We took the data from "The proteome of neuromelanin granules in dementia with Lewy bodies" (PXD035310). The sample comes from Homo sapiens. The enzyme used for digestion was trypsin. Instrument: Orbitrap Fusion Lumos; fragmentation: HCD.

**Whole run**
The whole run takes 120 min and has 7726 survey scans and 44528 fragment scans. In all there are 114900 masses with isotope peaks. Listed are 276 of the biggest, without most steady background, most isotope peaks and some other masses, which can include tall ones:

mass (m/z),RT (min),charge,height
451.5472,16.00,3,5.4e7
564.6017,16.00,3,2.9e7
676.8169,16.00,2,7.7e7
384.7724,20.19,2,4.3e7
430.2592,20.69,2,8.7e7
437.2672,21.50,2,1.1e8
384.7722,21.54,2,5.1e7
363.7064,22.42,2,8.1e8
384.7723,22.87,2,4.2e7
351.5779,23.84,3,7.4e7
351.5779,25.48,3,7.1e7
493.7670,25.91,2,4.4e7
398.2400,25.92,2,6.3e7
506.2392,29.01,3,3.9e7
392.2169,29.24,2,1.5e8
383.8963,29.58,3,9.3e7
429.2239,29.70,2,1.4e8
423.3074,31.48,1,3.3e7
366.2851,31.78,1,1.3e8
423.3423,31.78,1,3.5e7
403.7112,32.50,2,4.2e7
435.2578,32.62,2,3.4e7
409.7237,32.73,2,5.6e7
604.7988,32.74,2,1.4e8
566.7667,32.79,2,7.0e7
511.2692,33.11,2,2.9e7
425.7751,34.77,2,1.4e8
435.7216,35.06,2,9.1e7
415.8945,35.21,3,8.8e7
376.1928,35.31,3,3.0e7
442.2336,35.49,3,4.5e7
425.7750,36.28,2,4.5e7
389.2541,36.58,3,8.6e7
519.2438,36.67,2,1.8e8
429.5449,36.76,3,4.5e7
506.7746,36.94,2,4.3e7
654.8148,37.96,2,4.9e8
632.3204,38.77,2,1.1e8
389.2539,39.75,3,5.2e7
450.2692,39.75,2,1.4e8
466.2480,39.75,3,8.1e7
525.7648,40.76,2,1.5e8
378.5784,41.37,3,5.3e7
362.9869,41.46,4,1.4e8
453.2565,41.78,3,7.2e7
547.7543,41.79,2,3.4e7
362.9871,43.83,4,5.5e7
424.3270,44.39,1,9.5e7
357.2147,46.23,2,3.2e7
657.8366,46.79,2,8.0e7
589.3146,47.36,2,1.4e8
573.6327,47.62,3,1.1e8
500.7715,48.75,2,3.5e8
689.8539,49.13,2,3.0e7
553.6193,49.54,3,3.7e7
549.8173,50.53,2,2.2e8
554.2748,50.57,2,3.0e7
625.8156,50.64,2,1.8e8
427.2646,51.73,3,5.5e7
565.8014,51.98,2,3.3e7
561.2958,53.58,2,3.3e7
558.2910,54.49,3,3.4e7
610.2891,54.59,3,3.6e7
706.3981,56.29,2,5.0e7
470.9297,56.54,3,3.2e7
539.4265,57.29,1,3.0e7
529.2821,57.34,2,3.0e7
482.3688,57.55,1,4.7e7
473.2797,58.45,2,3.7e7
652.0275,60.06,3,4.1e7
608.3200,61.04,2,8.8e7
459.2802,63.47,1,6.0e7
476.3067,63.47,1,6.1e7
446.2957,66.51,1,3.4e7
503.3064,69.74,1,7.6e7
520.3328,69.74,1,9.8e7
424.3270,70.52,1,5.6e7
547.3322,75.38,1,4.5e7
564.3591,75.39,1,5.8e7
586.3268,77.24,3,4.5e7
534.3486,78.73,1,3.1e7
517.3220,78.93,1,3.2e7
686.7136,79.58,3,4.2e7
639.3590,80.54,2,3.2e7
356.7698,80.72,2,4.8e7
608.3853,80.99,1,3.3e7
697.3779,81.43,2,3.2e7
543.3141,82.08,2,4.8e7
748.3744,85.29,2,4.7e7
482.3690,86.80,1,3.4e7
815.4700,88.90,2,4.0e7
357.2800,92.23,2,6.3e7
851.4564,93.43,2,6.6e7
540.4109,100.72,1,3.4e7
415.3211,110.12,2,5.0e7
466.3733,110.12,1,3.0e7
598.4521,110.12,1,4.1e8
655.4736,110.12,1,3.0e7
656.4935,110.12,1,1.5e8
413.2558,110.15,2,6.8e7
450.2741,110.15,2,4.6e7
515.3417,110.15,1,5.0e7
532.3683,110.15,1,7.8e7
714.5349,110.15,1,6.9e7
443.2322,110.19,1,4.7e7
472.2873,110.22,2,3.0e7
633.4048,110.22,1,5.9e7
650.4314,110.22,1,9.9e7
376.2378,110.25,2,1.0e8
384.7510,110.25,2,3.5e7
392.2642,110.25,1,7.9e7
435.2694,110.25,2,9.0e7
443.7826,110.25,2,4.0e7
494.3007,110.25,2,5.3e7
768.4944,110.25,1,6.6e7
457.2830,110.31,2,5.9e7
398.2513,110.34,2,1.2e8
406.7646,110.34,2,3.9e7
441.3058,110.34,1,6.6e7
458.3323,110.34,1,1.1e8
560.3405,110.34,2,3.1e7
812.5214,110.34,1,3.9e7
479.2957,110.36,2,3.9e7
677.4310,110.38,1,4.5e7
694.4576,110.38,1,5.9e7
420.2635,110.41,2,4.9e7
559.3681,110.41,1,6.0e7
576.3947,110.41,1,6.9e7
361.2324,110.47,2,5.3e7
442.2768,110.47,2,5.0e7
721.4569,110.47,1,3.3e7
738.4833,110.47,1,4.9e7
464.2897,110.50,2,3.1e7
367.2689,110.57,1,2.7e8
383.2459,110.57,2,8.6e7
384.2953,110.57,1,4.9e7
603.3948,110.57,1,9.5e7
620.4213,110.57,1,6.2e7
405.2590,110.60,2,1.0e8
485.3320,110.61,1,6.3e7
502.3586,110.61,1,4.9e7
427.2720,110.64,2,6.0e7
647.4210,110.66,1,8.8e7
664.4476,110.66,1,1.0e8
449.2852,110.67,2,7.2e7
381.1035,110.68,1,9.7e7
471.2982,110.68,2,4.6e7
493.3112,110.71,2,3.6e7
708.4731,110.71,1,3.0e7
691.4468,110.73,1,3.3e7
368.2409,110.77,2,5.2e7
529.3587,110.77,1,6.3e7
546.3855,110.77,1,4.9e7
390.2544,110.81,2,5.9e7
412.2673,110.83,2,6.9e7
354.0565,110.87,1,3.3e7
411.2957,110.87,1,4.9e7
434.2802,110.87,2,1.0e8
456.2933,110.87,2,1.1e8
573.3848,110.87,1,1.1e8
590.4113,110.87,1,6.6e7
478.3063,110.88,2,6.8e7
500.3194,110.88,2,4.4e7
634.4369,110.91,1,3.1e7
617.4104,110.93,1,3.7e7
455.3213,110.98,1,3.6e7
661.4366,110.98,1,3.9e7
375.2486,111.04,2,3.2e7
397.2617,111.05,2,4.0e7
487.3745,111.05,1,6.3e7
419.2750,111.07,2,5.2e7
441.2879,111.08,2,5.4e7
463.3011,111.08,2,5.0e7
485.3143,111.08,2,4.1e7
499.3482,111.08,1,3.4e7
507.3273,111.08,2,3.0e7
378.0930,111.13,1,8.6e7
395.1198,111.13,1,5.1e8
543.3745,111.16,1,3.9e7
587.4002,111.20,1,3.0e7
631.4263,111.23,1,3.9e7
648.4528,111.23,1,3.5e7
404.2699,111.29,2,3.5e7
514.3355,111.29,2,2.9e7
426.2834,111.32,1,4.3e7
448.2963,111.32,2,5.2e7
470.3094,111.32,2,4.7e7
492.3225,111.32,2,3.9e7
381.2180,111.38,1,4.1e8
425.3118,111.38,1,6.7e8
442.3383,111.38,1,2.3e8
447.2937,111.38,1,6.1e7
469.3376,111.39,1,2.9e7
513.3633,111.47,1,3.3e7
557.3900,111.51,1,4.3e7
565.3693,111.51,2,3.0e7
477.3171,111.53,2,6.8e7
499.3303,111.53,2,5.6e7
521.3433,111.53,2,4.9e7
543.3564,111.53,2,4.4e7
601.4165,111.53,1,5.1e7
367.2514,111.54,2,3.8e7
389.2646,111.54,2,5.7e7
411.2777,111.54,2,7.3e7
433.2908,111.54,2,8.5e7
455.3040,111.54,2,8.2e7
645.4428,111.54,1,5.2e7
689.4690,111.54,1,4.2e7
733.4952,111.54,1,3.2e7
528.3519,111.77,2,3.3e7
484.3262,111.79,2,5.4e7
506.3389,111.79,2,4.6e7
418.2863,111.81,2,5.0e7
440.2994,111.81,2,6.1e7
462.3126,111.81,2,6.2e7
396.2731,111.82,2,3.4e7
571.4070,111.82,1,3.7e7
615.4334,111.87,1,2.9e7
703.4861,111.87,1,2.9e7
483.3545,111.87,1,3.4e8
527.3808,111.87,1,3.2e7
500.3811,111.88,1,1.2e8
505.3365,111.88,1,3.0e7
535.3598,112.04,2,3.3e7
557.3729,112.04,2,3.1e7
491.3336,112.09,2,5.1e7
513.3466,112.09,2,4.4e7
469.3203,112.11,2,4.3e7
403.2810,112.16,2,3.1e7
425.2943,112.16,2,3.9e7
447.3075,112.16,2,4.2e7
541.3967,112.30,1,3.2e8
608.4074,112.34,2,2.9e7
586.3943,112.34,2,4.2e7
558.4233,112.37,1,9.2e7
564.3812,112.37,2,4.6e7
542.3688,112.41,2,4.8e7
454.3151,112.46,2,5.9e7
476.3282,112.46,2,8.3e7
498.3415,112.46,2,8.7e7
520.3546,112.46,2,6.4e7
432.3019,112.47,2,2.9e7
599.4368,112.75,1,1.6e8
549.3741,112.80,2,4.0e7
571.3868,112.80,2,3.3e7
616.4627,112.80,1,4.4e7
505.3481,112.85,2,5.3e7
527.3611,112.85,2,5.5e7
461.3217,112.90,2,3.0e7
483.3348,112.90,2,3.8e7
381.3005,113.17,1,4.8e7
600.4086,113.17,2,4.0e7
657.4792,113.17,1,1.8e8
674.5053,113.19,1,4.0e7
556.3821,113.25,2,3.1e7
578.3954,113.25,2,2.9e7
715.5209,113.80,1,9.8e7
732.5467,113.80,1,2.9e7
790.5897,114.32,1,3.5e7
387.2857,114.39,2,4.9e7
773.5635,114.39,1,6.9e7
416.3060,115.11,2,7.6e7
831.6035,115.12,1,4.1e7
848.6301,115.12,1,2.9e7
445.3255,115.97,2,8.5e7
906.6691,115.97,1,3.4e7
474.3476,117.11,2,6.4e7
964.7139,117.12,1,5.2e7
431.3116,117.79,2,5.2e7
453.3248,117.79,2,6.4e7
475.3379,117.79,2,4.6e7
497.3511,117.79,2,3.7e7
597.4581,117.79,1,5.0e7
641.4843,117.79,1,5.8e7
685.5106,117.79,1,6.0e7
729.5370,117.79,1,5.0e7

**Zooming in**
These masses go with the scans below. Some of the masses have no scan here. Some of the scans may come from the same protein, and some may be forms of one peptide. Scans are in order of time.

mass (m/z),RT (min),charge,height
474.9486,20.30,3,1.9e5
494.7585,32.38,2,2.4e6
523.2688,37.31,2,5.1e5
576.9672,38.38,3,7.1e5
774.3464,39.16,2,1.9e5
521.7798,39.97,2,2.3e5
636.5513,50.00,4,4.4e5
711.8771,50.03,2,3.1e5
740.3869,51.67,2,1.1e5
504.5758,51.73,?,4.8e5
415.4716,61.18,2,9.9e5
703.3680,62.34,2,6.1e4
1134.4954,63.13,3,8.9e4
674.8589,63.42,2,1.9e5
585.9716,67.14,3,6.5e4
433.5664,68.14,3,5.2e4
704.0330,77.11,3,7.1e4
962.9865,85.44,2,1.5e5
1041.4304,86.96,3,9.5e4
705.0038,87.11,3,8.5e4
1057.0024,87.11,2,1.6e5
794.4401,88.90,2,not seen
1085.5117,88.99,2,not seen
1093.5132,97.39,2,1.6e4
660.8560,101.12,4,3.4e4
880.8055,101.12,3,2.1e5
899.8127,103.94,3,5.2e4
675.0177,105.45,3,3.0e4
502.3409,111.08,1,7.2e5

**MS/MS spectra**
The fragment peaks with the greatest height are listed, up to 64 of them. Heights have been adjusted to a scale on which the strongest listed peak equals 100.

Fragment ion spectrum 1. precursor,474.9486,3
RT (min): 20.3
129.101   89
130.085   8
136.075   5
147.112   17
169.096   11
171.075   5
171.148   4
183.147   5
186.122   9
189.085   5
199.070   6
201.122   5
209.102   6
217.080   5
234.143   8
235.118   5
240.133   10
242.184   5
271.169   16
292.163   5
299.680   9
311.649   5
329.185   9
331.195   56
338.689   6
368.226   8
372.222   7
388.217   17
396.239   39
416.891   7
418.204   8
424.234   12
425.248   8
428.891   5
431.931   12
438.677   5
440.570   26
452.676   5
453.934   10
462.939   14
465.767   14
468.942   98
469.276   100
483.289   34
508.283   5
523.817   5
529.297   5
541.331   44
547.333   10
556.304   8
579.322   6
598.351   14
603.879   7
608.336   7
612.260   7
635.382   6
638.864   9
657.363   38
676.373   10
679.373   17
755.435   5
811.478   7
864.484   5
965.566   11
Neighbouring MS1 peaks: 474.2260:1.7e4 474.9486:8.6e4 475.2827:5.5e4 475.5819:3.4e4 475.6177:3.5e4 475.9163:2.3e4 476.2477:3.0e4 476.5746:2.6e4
Top candidate: ESLKPAAK[+57.0215]PLPSK
Match confidence: 0.75
Next best: something else - 0.25
Annotation:
129.101 y1-H2O
130.085 y1-NH3
147.112 y1
169.096 int(PA)
189.085 a2
199.070 b2-H2O
201.122 int(SL)
217.080 b2
234.143 y2
240.133 int(PAA)
242.184 int(LK)
271.169 y5++
331.195 y3
368.226 int(KPAA)
425.248 int(PAAK[+57.0215])
431.931 y12+++
468.942 precursor-H2O+++
469.276 precursor-H2O+++ isotope
483.289 y9++
541.331 y5
547.333 y10++
603.879 y11++
608.336 b6-H2O
635.382 int(PAAK[+57.0215]PL)
638.864 b12++
679.373 b7-H2O
864.484 b8-H2O
965.566 y9

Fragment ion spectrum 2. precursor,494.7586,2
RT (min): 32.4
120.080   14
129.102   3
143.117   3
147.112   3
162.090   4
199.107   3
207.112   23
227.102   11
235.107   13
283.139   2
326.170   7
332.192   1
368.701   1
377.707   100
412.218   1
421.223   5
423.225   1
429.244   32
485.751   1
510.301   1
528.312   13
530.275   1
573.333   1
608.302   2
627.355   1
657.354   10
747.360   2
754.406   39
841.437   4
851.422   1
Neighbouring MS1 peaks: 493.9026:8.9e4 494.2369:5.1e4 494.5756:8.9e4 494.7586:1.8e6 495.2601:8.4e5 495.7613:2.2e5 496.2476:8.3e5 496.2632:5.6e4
Top candidate: FSPEVPGQK
Match confidence: 0.99
Annotation:
120.080 immonium F
129.102 y1-H2O
147.112 y1
199.107 int(PE-CO)
207.112 a2
227.102 int(PE)
235.107 b2
283.139 int(PGQ)
326.170 int(PEV)
332.192 y3
368.701 y7-H2O++
377.707 y7++
412.218 y4-NH3
421.223 y8++
423.225 int(PEVP)
429.244 y4
485.751 precursor-H2O++
528.312 y5
608.302 int(PEVPGQ)
657.354 y6
754.406 y7
841.437 y8

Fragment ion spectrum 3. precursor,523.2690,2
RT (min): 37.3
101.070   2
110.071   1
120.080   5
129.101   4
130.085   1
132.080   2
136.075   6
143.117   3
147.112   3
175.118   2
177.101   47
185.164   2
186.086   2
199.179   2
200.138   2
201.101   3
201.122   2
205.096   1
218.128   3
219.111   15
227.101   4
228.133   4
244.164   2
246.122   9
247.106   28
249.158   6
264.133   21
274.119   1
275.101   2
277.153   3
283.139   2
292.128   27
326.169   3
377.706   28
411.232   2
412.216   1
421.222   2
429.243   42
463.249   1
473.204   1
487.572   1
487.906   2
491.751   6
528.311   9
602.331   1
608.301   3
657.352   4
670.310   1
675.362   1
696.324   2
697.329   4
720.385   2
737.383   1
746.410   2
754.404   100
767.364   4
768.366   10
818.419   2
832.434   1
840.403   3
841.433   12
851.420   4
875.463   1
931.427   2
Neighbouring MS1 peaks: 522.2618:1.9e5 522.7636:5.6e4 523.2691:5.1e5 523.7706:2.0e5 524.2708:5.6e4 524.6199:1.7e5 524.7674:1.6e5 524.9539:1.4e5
Compared with scan 2, this peptide measures about 57.02 Da heavier. Shared peaks include that scan's y1, y4, y5, y6, y7, y7++, y8 and y8++. Moved by the same mass: scan 2's b2 to 292.128.
Top candidate: [+57.0215]-FSPEVPGQK
Match confidence: 0.85
Next best: something else - 0.15
Annotation:
101.070 immonium Q
120.080 immonium F
129.101 y1-H2O
130.085 y1-NH3
147.112 y1
177.101 a1
186.086 int(GQ)
205.096 b1
227.101 int(PE)
264.133 a2
274.119 b2-H2O
283.139 int(PGQ)
292.128 b2
326.169 int(PEV)
377.706 y7++
411.232 y4-H2O
412.216 y4-NH3
421.222 y8++
429.243 y4
528.311 y5
608.301 int(PEVPGQ)
657.352 y6
737.383 y7-NH3
754.404 y7
841.433 y8

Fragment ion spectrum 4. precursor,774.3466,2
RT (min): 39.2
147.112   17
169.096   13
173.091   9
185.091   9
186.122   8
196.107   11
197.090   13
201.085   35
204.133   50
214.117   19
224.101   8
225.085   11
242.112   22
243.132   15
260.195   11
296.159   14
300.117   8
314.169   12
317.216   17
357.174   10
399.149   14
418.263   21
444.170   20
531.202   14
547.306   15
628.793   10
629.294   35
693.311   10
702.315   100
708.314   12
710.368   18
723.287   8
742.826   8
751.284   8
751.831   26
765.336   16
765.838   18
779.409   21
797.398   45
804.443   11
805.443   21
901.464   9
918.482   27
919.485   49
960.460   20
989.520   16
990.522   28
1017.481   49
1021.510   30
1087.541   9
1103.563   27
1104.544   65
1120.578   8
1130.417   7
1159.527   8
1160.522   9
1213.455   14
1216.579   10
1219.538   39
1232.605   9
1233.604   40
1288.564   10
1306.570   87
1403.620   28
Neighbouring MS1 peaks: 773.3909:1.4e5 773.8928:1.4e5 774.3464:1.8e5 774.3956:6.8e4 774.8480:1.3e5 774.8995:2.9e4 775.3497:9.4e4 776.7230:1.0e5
Top candidate: [+57.0215]-SPSDSGYSYETIGK
Match confidence: 0.80
Next best: something else - 0.20
Annotation:
147.112 y1
185.091 int(PS)
186.122 y2-H2O
204.133 y2
214.117 a2
224.101 b2-H2O
242.112 b2
300.117 int(PSD)
317.216 y3
418.263 y4
444.170 b4
531.202 b5
547.306 y5
693.311 y13-H2O++
702.315 y13++
710.368 y6
723.287 a7
751.284 b7
765.336 precursor-H2O++
765.838 precursor-H2O++ isotope
797.398 y7
960.460 y8
1017.481 y9
1130.417 b10
1213.455 b11-H2O
1219.538 y11
1288.564 y12-H2O
1306.570 y12
1403.620 y13

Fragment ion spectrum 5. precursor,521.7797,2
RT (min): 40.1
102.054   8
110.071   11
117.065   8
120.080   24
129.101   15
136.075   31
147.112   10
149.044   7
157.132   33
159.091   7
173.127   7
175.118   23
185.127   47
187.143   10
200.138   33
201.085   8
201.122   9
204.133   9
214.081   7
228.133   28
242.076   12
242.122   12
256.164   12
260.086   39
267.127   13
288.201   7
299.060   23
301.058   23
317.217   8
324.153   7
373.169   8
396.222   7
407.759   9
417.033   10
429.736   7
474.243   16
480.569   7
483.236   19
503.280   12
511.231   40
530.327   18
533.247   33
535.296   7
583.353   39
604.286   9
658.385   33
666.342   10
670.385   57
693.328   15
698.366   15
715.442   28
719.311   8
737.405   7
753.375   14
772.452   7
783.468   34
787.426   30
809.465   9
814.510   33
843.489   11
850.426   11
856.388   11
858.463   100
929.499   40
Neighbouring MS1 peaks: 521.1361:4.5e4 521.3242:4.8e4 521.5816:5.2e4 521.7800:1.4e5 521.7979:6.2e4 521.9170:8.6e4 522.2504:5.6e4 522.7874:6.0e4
Top candidate: [+57.0215]-SDISPLTPR
Match confidence: 0.50
Next best: SD[+57.0215]ISPLTPR - 0.10; something else - 0.40
Annotation (top candidate):
117.065 a1
175.118 y1
242.076 b2-H2O
260.086 b2
373.169 b3
583.353 y5
670.385 y6
753.375 b7-H2O
783.468 y7
850.426 b8-H2O

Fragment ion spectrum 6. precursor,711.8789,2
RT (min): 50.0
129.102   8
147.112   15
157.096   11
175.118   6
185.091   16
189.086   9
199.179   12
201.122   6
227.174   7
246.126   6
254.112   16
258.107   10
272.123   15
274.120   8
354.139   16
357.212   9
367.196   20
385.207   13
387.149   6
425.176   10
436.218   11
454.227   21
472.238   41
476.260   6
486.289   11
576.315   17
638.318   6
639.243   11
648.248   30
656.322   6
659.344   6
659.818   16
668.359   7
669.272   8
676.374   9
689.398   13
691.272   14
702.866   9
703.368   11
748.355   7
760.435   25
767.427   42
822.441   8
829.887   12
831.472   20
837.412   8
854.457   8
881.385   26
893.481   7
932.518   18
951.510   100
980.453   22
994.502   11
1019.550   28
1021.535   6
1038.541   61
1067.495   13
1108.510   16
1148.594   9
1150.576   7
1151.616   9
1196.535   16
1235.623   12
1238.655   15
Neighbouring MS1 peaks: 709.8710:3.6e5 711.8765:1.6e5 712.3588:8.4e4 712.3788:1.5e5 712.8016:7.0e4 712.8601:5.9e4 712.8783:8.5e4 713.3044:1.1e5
Top candidate: SPSLSPSPPSPLEK
Match confidence: 0.99
Annotation:
129.102 y1-H2O
147.112 y1
157.096 a2
185.091 b2
201.122 int(SL)
254.112 b3-H2O
272.123 b3
357.212 a4
367.196 b4-H2O
385.207 b4
454.227 b5-H2O
472.238 b5
476.260 y9++
486.289 y4
576.315 y11++
656.322 b7
668.359 y13++
702.866 precursor-H2O++
703.368 precursor-H2O++ isotope
767.427 y7
854.457 y8
951.510 y9
1038.541 y10
1151.616 y11
1238.655 y12
Another precursor seems to contribute: STSESTAALGC[+57.0215]LVK (2+, m/z 712.36): b2 189.086, y6 689.398, y7 760.435, y8 831.472, y9 932.518, y10 1019.550, y11 1148.594, y12 1235.623

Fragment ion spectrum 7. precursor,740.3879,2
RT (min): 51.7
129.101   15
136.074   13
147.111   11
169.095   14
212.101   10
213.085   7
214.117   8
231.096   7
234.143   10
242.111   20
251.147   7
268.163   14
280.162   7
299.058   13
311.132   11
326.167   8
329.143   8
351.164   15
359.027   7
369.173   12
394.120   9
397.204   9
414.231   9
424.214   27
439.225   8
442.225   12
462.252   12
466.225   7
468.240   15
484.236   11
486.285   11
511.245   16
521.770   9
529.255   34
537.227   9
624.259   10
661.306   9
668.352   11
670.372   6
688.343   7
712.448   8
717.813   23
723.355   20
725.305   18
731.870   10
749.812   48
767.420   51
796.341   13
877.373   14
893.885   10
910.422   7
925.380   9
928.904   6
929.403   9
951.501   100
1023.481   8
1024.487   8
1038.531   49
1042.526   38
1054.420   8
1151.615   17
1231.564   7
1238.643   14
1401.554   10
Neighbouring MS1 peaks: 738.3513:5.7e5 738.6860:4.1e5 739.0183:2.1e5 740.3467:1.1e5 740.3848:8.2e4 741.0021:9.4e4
Against scan 6, this peptide measures about 57.02 Da heavier. Shared peaks include that scan's y1, y4, y7, y9, y10, y11, y12 and y13++. Moved by the same mass: scan 6's b2 to 242.111, b3 to 329.143, b4 to 442.225, b5 to 529.255.
Top candidate: [+57.0215]-SPSLSPSPPSPLEK
Match confidence: 0.70
Next best: something else - 0.30
Annotation:
129.101 y1-H2O
147.111 y1
214.117 a2
242.111 b2
311.132 b3-H2O
329.143 b3
369.173 int(SPSP)
414.231 a4
424.214 b4-H2O
442.225 b4
466.225 int(PSPPS)
486.285 y4
511.245 b5-H2O
529.255 b5
668.352 y13++
670.372 y6
731.870 precursor-NH3++
767.420 y7
951.501 y9
1038.531 y10
1151.615 y11
1238.643 y12

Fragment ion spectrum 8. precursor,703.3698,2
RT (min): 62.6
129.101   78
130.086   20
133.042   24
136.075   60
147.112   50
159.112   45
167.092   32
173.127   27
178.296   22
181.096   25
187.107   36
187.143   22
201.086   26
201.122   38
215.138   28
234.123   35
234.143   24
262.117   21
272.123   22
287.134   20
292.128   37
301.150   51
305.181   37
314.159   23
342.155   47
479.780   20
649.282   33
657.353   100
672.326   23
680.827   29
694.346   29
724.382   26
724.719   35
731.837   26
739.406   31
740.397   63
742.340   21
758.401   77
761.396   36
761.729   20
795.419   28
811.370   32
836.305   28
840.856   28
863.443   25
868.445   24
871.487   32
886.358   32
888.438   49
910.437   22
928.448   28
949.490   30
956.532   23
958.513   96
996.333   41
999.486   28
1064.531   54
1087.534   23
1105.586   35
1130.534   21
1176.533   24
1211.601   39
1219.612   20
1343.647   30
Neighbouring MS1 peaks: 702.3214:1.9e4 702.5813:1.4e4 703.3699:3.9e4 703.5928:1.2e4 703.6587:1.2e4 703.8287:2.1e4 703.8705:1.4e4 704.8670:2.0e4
Top candidate: SVNFSLTPNE[+57.0215]IK
Match confidence: 0.70
Next best: something else - 0.30
Annotation:
129.101 y1-H2O
130.086 y1-NH3
147.112 y1
159.112 a2
187.107 b2
301.150 b3
657.353 y5
740.397 y6-H2O
758.401 y6
871.487 y7
958.513 y8
1105.586 y9

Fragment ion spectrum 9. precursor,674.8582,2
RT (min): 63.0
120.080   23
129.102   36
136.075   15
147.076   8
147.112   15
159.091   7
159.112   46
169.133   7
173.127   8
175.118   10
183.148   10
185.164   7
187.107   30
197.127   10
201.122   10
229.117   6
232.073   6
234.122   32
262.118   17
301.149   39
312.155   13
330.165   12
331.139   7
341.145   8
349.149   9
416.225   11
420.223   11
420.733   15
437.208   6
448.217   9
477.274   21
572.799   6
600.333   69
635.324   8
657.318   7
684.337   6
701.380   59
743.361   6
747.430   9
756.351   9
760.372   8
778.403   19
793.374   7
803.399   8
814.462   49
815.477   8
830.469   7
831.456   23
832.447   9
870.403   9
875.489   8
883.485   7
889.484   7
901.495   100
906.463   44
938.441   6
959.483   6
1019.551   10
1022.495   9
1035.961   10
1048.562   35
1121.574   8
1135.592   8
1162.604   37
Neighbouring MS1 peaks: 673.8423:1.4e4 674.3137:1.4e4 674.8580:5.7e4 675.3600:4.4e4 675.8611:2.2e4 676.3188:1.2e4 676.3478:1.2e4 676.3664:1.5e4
Top candidate: SVNFSLTPNEIK
Match confidence: 0.99
Annotation:
120.080 immonium F
129.102 y1-H2O
147.112 y1
159.112 a2
173.127 int(SL-CO)
187.107 b2
201.122 int(SL)
234.122 int(NF-CO)
262.118 int(NF)
301.149 b3
331.139 int(NFS-H2O)
341.145 int(PNE)
349.149 int(NFS)
420.223 a4
448.217 b4
572.799 y10-H2O++
600.333 y5
701.380 y6
814.462 y7
883.485 y8-H2O
901.495 y8
1048.562 y9
1162.604 y10

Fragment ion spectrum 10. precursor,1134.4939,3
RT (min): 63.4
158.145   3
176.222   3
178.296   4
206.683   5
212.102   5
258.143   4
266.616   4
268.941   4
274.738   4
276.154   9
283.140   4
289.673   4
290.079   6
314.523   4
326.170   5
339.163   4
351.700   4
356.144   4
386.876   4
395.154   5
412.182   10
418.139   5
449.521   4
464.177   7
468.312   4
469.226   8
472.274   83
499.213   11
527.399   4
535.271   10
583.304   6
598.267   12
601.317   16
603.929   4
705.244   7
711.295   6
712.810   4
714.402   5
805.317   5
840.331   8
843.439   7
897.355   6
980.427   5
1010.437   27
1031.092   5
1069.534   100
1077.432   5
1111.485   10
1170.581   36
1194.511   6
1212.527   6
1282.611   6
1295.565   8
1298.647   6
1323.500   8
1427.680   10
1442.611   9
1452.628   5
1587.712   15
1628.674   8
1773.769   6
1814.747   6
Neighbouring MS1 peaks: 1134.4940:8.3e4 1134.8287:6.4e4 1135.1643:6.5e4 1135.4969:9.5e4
Top candidate: [+57.0215]-GPAESPDEGITTTEGEGEC[+57.0215]EQTPEELEPVEK
Match confidence: 0.65
Next best: something else - 0.35
Annotation:
212.102 b2
258.143 y2-H2O
276.154 y2
283.140 b3
290.079 int(EC[+57.0215])
326.170 int(EPV)
356.144 int(PEE)
412.182 b4
418.139 int(C[+57.0215]EQ)
469.226 int(PEEL)
472.274 y4
499.213 b5
535.271 y9++
583.304 y5-H2O
598.267 int(PEELE)
601.317 y5
711.295 b7
714.402 y6
840.331 b8
843.439 y7
897.355 b9
980.427 y17++
1010.437 b10
1069.534 y9
1111.485 b11
1170.581 y10
1194.511 b12-H2O
1212.527 b12
1295.565 b13-H2O
1298.647 y11
1427.680 y12
1442.611 b14
1587.712 y13
1628.674 b16
1773.769 y15
1814.747 b18

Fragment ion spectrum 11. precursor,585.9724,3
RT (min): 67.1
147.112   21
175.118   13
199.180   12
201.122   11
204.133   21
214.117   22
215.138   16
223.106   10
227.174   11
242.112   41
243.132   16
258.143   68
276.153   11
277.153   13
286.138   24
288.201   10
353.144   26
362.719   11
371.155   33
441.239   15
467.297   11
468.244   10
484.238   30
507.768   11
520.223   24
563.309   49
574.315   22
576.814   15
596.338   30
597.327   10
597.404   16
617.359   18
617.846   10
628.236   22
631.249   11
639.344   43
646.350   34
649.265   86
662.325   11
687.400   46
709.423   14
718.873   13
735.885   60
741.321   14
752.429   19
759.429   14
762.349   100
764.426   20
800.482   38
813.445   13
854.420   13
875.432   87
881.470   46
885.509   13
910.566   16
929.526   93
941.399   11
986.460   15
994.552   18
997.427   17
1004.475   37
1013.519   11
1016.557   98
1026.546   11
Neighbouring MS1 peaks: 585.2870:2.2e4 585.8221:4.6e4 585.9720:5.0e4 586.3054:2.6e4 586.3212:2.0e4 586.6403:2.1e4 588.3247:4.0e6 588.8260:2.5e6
Top candidate: [+57.0215]-DIKPQLELIEDEEK
Match confidence: 0.50
Next best: D[+57.0215]IKPQLELIEDEEK - 0.20; something else - 0.30
Annotation (top candidate):
147.112 y1
199.180 int(LI-CO)
215.138 int(LE-CO)
227.174 int(LI)
243.132 int(LE)
258.143 a2
276.153 y2
286.138 b2
441.239 b7++
467.297 int(IKPQ)
468.244 int(PQLE)
520.223 y4
631.249 y5-H2O
639.344 b5
649.265 y5
735.885 y12++
752.429 b6
762.349 y6
875.432 y7
881.470 b7
986.460 y8-H2O
994.552 b8
1004.475 y8

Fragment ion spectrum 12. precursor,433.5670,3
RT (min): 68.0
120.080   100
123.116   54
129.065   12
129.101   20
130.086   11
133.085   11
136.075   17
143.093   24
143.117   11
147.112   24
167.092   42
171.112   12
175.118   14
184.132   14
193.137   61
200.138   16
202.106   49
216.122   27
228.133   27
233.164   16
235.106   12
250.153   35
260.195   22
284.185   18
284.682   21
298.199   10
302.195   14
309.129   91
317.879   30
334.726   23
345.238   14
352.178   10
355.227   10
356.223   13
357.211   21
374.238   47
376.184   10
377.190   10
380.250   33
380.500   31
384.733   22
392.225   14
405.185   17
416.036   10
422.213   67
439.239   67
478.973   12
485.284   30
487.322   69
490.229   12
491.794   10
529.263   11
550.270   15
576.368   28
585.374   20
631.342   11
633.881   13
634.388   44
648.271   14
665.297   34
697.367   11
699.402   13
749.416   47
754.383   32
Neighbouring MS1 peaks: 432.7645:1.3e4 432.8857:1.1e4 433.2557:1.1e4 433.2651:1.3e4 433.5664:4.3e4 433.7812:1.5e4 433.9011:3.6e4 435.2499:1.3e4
Top candidate: [+57.0215]-HNLQDFINIK
Match confidence: 0.55
Next best: H[+57.0215]NLQDFINIK - 0.20; something else - 0.25
Annotation (top candidate):
120.080 immonium F
129.101 y1-H2O
130.086 y1-NH3
147.112 y1
167.092 a1
200.138 int(NL-CO)
228.133 int(NL)
260.195 y2
309.129 b2
357.211 y3-NH3
374.238 y3
376.184 int(DFI)
405.185 b3-NH3
422.213 b3
439.239 y7++
487.322 y4
490.229 int(DFIN)
550.270 b4
634.388 y5
648.271 b5-NH3
665.297 b5
749.416 y6

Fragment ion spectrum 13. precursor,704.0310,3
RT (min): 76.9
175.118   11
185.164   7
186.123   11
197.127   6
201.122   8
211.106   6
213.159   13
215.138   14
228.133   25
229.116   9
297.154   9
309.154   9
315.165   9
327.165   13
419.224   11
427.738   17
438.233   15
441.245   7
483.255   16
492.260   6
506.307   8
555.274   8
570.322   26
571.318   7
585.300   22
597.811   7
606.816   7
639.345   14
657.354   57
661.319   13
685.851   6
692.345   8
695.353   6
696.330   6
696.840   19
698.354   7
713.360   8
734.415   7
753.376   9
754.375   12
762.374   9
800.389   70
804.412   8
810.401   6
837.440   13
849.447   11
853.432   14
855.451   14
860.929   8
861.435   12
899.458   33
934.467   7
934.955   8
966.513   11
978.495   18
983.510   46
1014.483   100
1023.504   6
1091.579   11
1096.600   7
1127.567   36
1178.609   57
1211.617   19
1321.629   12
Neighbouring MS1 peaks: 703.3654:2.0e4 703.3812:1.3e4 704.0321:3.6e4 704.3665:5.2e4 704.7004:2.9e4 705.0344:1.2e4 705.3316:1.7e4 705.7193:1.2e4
Top candidate: K[+57.0215]LGDVSPTQIDVSQFGSFK
Match confidence: 0.35
Next best: [+57.0215]-KLGDVSPTQIDVSQFGSFK - 0.35; something else - 0.30
Annotation (top candidate):
201.122 int(ID-CO)
211.106 y4-NH3++
229.116 int(ID)
297.154 int(VSQ-H2O)
309.154 int(PTQ-H2O)
315.165 int(VSQ)
327.165 int(PTQ)
419.224 b8-H2O++
438.233 y4
483.255 b9-H2O++
492.260 b9++
555.274 int(PTQID)
570.322 b5
585.300 y5
639.345 b6-H2O
657.354 b6
695.353 y6-H2O
696.330 y6-NH3
698.354 precursor-NH3+++
713.360 y6
762.374 y14-NH3++
800.389 y7
837.440 b8-H2O
855.451 b8
899.458 y8
983.510 b9
1014.483 y9
1096.600 b10
1127.567 y10
1211.617 b11

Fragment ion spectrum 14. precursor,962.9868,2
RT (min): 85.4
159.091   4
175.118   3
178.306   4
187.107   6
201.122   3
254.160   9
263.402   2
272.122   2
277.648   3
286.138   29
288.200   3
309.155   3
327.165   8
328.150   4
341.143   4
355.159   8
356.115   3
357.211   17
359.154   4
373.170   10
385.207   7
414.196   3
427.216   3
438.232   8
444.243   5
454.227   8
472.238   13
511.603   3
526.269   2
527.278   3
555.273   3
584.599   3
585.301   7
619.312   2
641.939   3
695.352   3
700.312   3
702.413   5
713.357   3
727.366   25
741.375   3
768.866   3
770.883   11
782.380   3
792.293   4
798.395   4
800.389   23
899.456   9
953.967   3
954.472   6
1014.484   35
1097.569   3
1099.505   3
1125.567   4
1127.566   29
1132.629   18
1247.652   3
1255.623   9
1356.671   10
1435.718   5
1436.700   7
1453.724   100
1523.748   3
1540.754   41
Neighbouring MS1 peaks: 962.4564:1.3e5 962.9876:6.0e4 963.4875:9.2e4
Top candidate: LGDVSPTQIDVSQFGSFK
Match confidence: 0.99
Annotation:
187.107 int(VS)
272.122 int(GDV)
286.138 b3
309.155 int(PTQ-H2O)
327.165 int(PTQ)
357.211 a4
359.154 int(GDVS)
385.207 b4
414.196 int(SPTQ)
438.232 y4
444.243 a5
454.227 b5-H2O
472.238 b5
555.273 int(PTQID)
585.301 y5
619.312 y11-H2O++
695.352 y6-H2O
713.357 y6
727.366 y13++
770.883 y14++
782.380 y7-H2O
798.395 b8
800.389 y7
899.456 y8
953.967 precursor-H2O++
954.472 precursor-NH3++
1014.484 y9
1125.567 b11
1127.566 y10
1255.623 y11
1356.671 y12
1435.718 y13-H2O
1436.700 y13-NH3
1453.724 y13
1540.754 y14

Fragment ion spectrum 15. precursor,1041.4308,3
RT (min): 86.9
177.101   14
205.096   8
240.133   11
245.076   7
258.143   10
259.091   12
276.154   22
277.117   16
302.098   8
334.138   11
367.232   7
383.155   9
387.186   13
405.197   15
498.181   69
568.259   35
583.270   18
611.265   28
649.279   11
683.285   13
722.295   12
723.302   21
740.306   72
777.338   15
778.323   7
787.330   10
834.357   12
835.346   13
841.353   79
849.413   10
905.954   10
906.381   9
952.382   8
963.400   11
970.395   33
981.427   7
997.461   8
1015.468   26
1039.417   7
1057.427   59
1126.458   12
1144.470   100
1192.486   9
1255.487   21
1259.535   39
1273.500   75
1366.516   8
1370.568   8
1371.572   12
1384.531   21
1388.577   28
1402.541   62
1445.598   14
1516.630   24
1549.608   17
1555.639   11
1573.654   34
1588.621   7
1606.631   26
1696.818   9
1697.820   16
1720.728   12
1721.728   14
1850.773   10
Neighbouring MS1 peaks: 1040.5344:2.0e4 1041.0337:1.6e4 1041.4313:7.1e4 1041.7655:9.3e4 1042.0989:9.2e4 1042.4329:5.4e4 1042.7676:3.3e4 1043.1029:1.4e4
Top candidate: [-17.0265]-QGVDDIEKFEDEGAGFEESSETGDYEEK
Match confidence: 0.99
Annotation:
177.101 int(GF-CO)
205.096 int(GF)
240.133 a3
245.076 int(ED)
258.143 y2-H2O
259.091 int(EE)
276.154 y2
277.117 int(FE)
302.098 int(DEG)
334.138 int(GFE)
383.155 b4
387.186 y3-H2O
405.197 y3
498.181 b5
568.259 y4
583.270 a6
611.265 b6
683.285 y5
722.295 b7-H2O
723.302 b13++
740.306 b7
778.323 b15-H2O++
787.330 b15++
841.353 y7
952.382 y8-H2O
970.395 y8
997.461 b9-H2O
1015.468 b9
1039.417 y9-H2O
1057.427 y9
1126.458 y10-H2O
1255.487 y11-H2O
1259.535 b11
1273.500 y11
1370.568 y24++
1384.531 y12-H2O
1388.577 b12
1402.541 y12
1445.598 b13
1516.630 b14
1549.608 y13
1555.639 b15-H2O
1573.654 b15
1588.621 y14-H2O
1606.631 y14
1720.728 b16
1721.728 b16 isotope

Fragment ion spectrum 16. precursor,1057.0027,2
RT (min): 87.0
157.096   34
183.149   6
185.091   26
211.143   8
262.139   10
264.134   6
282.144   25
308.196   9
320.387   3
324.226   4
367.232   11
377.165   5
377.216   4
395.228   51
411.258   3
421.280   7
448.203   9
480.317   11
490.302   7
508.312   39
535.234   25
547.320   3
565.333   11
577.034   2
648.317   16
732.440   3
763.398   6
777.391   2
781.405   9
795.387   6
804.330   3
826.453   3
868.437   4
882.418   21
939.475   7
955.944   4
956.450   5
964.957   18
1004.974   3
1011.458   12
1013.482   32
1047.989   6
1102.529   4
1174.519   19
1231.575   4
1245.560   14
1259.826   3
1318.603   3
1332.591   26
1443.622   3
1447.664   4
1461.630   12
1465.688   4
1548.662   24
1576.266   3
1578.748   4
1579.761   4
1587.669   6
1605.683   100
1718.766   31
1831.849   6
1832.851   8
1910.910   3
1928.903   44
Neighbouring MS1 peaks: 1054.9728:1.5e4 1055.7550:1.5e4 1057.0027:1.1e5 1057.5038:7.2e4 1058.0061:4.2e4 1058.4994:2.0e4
Top candidate: SPPLIGSESAYESFLSADDK
Match confidence: 0.99
Annotation:
157.096 a2
183.149 int(PL-CO)
185.091 b2
211.143 int(PL)
262.139 y2
264.134 b3-H2O
282.144 b3
308.196 int(PPL)
324.226 int(PLI)
367.232 a4
377.165 y3
377.216 b4-H2O
395.228 b4
421.280 int(PPLI)
448.203 y4
480.317 a5
490.302 b5-H2O
508.312 b5
535.234 y5
547.320 b6-H2O
565.333 b6
648.317 y6
763.398 b8-H2O
781.405 b8
795.387 y7
868.437 b9
882.418 y8
939.475 b10
955.944 y18-H2O++
956.450 y18-NH3++
964.957 y18++
1004.974 y19-NH3++
1011.458 y9
1013.482 y19++
1047.989 precursor-H2O++
1102.529 b11
1174.519 y10
1231.575 b12
1245.560 y11
1318.603 b13
1332.591 y12
1443.622 y13-H2O
1447.664 b14-H2O
1461.630 y13
1465.688 b14
1548.662 y14
1578.748 b15
1579.761 b15 isotope
1587.669 y15-H2O
1605.683 y15
1718.766 y16
1831.849 y17
1832.851 y17 isotope
1910.910 y18-H2O
1928.903 y18

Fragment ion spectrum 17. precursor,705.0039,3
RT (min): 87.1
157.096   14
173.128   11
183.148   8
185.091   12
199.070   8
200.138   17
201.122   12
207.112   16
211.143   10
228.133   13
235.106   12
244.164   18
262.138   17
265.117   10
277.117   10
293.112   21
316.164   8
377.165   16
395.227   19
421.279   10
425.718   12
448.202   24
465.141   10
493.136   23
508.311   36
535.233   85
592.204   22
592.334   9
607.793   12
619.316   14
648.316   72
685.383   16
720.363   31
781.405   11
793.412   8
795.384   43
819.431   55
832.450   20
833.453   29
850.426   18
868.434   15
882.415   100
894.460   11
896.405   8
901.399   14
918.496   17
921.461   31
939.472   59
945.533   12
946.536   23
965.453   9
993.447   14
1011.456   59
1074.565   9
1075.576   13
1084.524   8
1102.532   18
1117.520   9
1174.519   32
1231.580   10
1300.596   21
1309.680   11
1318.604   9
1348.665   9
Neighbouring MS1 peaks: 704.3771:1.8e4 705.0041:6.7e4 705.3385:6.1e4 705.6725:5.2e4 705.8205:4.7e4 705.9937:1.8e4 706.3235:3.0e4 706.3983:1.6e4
The same neutral mass as scan 16, at another charge and at about the same time. Recurring here: that scan's y3, y4, y5, y6, y7, y8, y9 and y10.
Top candidate: SPPLIGSESAYESFLSADDK
Match confidence: 0.99
Annotation:
157.096 a2
173.128 int(LS-CO)
183.148 int(PL-CO)
185.091 b2
201.122 int(LS)
207.112 int(AY-CO)
211.143 int(PL)
235.106 int(AY)
262.138 y2
265.117 int(YE-CO)
293.112 int(YE)
377.165 y3
395.227 b4
421.279 int(PPLI)
448.202 y4
508.311 b5
535.233 y5
648.316 y6
781.405 b8
795.384 y7
850.426 b9-H2O
868.434 b9
882.415 y8
921.461 b10-H2O
939.472 b10
993.447 y9-H2O
1011.456 y9
1084.524 b11-H2O
1102.532 b11
1174.519 y10
1231.580 b12
1300.596 b13-H2O
1318.604 b13

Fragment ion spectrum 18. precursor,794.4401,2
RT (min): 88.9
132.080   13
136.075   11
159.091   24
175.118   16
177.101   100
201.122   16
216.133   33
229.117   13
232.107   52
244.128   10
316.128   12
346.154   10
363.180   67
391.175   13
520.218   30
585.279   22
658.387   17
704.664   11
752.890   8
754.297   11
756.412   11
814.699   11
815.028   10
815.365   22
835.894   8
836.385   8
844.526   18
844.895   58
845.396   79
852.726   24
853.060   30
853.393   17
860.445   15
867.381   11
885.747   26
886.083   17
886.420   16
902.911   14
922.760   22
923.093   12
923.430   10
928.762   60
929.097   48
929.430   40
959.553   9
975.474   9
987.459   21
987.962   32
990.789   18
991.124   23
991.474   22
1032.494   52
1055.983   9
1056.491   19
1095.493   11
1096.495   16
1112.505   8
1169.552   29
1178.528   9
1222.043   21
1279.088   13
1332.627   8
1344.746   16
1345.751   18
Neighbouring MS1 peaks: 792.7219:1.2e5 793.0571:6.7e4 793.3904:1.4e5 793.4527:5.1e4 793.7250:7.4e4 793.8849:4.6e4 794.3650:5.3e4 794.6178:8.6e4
Top candidate: none found

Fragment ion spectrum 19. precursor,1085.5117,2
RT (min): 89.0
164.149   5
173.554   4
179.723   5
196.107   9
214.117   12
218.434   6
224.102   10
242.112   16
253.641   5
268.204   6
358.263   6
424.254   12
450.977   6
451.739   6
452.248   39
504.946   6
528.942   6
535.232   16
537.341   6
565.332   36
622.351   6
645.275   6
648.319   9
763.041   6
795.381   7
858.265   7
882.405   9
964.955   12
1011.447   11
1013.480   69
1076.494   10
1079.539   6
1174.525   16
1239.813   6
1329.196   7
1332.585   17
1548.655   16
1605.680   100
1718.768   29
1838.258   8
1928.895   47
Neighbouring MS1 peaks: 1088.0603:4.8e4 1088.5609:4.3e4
Relative to scan 16, the neutral mass is about 57.02 Da heavier. Shared peaks include scan 16's y10, y12, y14, y15, y16, y18, y18++ and y19++. Moved by the same mass: scan 16's b2 to 242.112, b4 to 452.248, b5 to 565.332, b6 to 622.351.
Top candidate: [+57.0215]-SPPLIGSESAYESFLSADDK
Match confidence: 0.85
Next best: something else - 0.15
Annotation:
214.117 a2
224.102 b2-H2O
242.112 b2
424.254 a4
452.248 b4
535.232 y5
565.332 b5
622.351 b6
648.319 y6
795.381 y7
882.405 y8
964.955 y18++
1011.447 y9
1013.480 y19++
1076.494 precursor-H2O++
1174.525 y10
1332.585 y12
1548.655 y14
1605.680 y15
1718.768 y16
1928.895 y18

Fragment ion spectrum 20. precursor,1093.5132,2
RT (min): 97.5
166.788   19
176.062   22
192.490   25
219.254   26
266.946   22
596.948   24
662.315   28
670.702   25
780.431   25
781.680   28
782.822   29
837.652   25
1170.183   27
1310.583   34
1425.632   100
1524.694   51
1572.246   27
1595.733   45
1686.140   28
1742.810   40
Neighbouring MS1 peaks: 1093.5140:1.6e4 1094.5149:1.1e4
Top candidate: GDSALFAVNGFNM[+15.9949]LIN[+0.9840]GGSER
Match confidence: 0.25
Next best: GDSALFAVN[+0.9840]GFNM[+15.9949]LINGGSER - 0.25; GDSALFAVNGFN[+0.9840]M[+15.9949]LINGGSER - 0.05; something else - 0.45
Annotation (top candidate):
662.315 b7
1425.632 y13
1524.694 y14
1595.733 y15
1742.810 y16

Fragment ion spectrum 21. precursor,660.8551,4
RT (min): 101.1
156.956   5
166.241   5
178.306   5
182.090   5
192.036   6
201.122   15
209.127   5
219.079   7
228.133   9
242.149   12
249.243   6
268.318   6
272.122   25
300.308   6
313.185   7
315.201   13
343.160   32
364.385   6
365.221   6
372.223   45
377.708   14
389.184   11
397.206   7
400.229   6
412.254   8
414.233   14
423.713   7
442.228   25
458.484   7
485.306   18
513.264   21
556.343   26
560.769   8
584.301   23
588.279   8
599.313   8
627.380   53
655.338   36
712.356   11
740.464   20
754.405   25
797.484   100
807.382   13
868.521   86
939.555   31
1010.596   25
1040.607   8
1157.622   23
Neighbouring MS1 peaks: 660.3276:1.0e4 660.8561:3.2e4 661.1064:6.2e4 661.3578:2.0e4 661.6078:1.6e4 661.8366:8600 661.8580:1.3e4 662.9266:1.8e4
Top candidate: AAEAVAAAVGTGATTAAVM[+15.9949]AAAGIAAIGPAK
Match confidence: 0.99
Annotation:
201.122 y2-NH3
219.079 int(M[+15.9949]A)
228.133 int(AVG)
242.149 int(AVA)
272.122 b3
313.185 int(AVAA)
315.201 y3
343.160 b4
372.223 y4
389.184 int(AAVM[+15.9949])
414.233 a5
442.228 b5
485.306 y5
513.264 b6
556.343 y6
584.301 b7
627.380 y7
655.338 b8
740.464 y8
754.405 b9
797.484 y9
868.521 y10
939.555 y11
1010.596 y12
1157.622 y13

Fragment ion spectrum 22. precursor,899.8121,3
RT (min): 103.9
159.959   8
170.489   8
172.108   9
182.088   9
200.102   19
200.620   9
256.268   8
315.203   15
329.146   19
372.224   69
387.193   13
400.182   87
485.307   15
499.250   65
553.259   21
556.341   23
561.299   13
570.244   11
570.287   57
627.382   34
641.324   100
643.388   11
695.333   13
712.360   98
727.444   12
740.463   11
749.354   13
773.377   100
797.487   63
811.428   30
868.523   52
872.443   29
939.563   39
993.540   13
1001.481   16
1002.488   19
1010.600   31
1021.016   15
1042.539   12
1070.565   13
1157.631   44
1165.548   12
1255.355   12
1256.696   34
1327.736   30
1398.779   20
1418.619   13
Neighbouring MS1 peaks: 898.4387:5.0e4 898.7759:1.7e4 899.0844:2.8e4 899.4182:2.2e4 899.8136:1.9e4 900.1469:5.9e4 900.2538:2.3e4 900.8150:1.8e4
Against scan 21, this peptide measures about 57.02 Da heavier. Recurring here: that scan's y6, y7, y8, y9, y10, y11, y12 and y13. Shifted by that mass: that scan's b3 to 329.146, b4 to 400.182, b5 to 499.250, b6 to 570.287, b7 to 641.324.
Top candidate: [+57.0215]-AAEAVAAAVGTGATTAAVM[+15.9949]AAAGIAAIGPAK
Match confidence: 0.70
Next best: something else - 0.30
Annotation:
172.108 a2
200.102 b2
315.203 y3
329.146 b3
372.224 y4
400.182 b4
485.307 y5
499.250 b5
556.341 y6
570.287 b6
627.382 y7
641.324 b7
712.360 b8
740.463 y8
797.487 y9
811.428 b9
868.523 y10
939.563 y11
993.540 y23++
1010.600 y12
1157.631 y13
1256.696 y14
1327.736 y15
1398.779 y16

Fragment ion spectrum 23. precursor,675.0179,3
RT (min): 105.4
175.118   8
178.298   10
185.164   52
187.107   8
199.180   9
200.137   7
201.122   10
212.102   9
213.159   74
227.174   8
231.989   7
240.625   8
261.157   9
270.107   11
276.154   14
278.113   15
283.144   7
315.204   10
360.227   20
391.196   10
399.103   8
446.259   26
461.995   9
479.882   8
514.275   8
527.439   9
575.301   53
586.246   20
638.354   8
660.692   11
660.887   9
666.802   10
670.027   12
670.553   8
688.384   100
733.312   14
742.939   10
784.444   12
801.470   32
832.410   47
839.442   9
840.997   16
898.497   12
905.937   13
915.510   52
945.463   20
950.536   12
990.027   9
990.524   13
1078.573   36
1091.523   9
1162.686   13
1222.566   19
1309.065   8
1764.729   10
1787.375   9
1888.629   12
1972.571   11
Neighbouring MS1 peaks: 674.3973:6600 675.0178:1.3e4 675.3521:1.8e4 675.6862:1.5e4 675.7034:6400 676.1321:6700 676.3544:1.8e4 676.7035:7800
Top candidate: VLFPGN[+0.9840]STQYNILEGLEK
Match confidence: 0.80
Next best: VLFPGNSTQ[+0.9840]YNILEGLEK - 0.10
Annotation (top candidate):
185.164 a2
199.180 int(IL-CO)
213.159 b2
227.174 int(IL)
261.157 int(LF)
270.107 int(PGN[+0.9840])
276.154 y2
278.113 int(YN)
360.227 b3
391.196 int(YNI)
446.259 y4
575.301 y5
586.246 int(PGN[+0.9840]STQ)
688.384 y6
784.444 y7-NH3
801.470 y7
832.410 y15++
905.937 y16++
915.510 y8
945.463 b9
1078.573 y9
1222.566 b11

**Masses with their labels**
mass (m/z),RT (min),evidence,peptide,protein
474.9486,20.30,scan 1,ESLKPAAK[+57.0215]PLPSK (uncertain),"MAP1B, if the peptide is right"
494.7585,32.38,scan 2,FSPEVPGQK,MAP1B
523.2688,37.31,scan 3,[+57.0215]-FSPEVPGQK,MAP1B
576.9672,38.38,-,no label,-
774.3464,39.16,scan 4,[+57.0215]-SPSDSGYSYETIGK (uncertain),"MAP1B, if the peptide is right"
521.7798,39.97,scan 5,[+57.0215]-SDISPLTPR (uncertain),"MAP1B, if the peptide is right"
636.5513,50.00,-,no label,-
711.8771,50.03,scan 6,SPSLSPSPPSPLEK,MAP1B
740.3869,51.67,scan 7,[+57.0215]-SPSLSPSPPSPLEK (uncertain),"MAP1B, if the peptide is right"
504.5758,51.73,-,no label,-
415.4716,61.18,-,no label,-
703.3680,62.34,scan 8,SVNFSLTPNE[+57.0215]IK (uncertain),"MAP1B, if the peptide is right"
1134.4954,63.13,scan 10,[+57.0215]-GPAESPDEGITTTEGEGEC[+57.0215]EQTPEELEPVEK (uncertain),"MAP1B, if the peptide is right"
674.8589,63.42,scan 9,SVNFSLTPNEIK,MAP1B
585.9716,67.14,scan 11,[+57.0215]-DIKPQLELIEDEEK (only a guess),"MAP1B, if the peptide is right"
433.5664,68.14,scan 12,[+57.0215]-HNLQDFINIK (uncertain),"MAP1B, if the peptide is right"
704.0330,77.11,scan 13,K[+57.0215]LGDVSPTQIDVSQFGSFK (only a guess),"MAP1B, if the peptide is right"
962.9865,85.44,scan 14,LGDVSPTQIDVSQFGSFK,MAP1B
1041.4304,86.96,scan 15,[-17.0265]-QGVDDIEKFEDEGAGFEESSETGDYEEK,MAP1B
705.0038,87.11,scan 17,SPPLIGSESAYESFLSADDK,MAP1B
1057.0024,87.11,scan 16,SPPLIGSESAYESFLSADDK,MAP1B
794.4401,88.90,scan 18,no label,-
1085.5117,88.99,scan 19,[+57.0215]-SPPLIGSESAYESFLSADDK,MAP1B
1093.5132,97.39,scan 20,GDSALFAVNGFNM[+15.9949]LIN[+0.9840]GGSER (only a guess),"MAP1B, if the peptide is right"
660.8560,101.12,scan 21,AAEAVAAAVGTGATTAAVM[+15.9949]AAAGIAAIGPAK,MAP1B
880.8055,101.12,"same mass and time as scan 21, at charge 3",AAEAVAAAVGTGATTAAVM[+15.9949]AAAGIAAIGPAK,MAP1B
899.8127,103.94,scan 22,[+57.0215]-AAEAVAAAVGTGATTAAVM[+15.9949]AAAGIAAIGPAK (uncertain),"MAP1B, if the peptide is right"
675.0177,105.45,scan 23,VLFPGN[+0.9840]STQYNILEGLEK (site uncertain),MAP1B
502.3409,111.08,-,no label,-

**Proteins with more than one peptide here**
- Scans 2, 3, 6, 9, 14, 15, 16, 17, 19, 21 and 23: 8 peptides of Microtubule-associated protein 1B (MAP1B, P46821). These scans cover residues 90-98, 487-504, 791-821, 918-945, 1256-1269, 1276-1287, 1400-1419 and 1497-1514 of its 2468 residues. Scans 1, 4, 5, 7, 8, 10, 11, 12, 13, 20 and 22 may belong here too.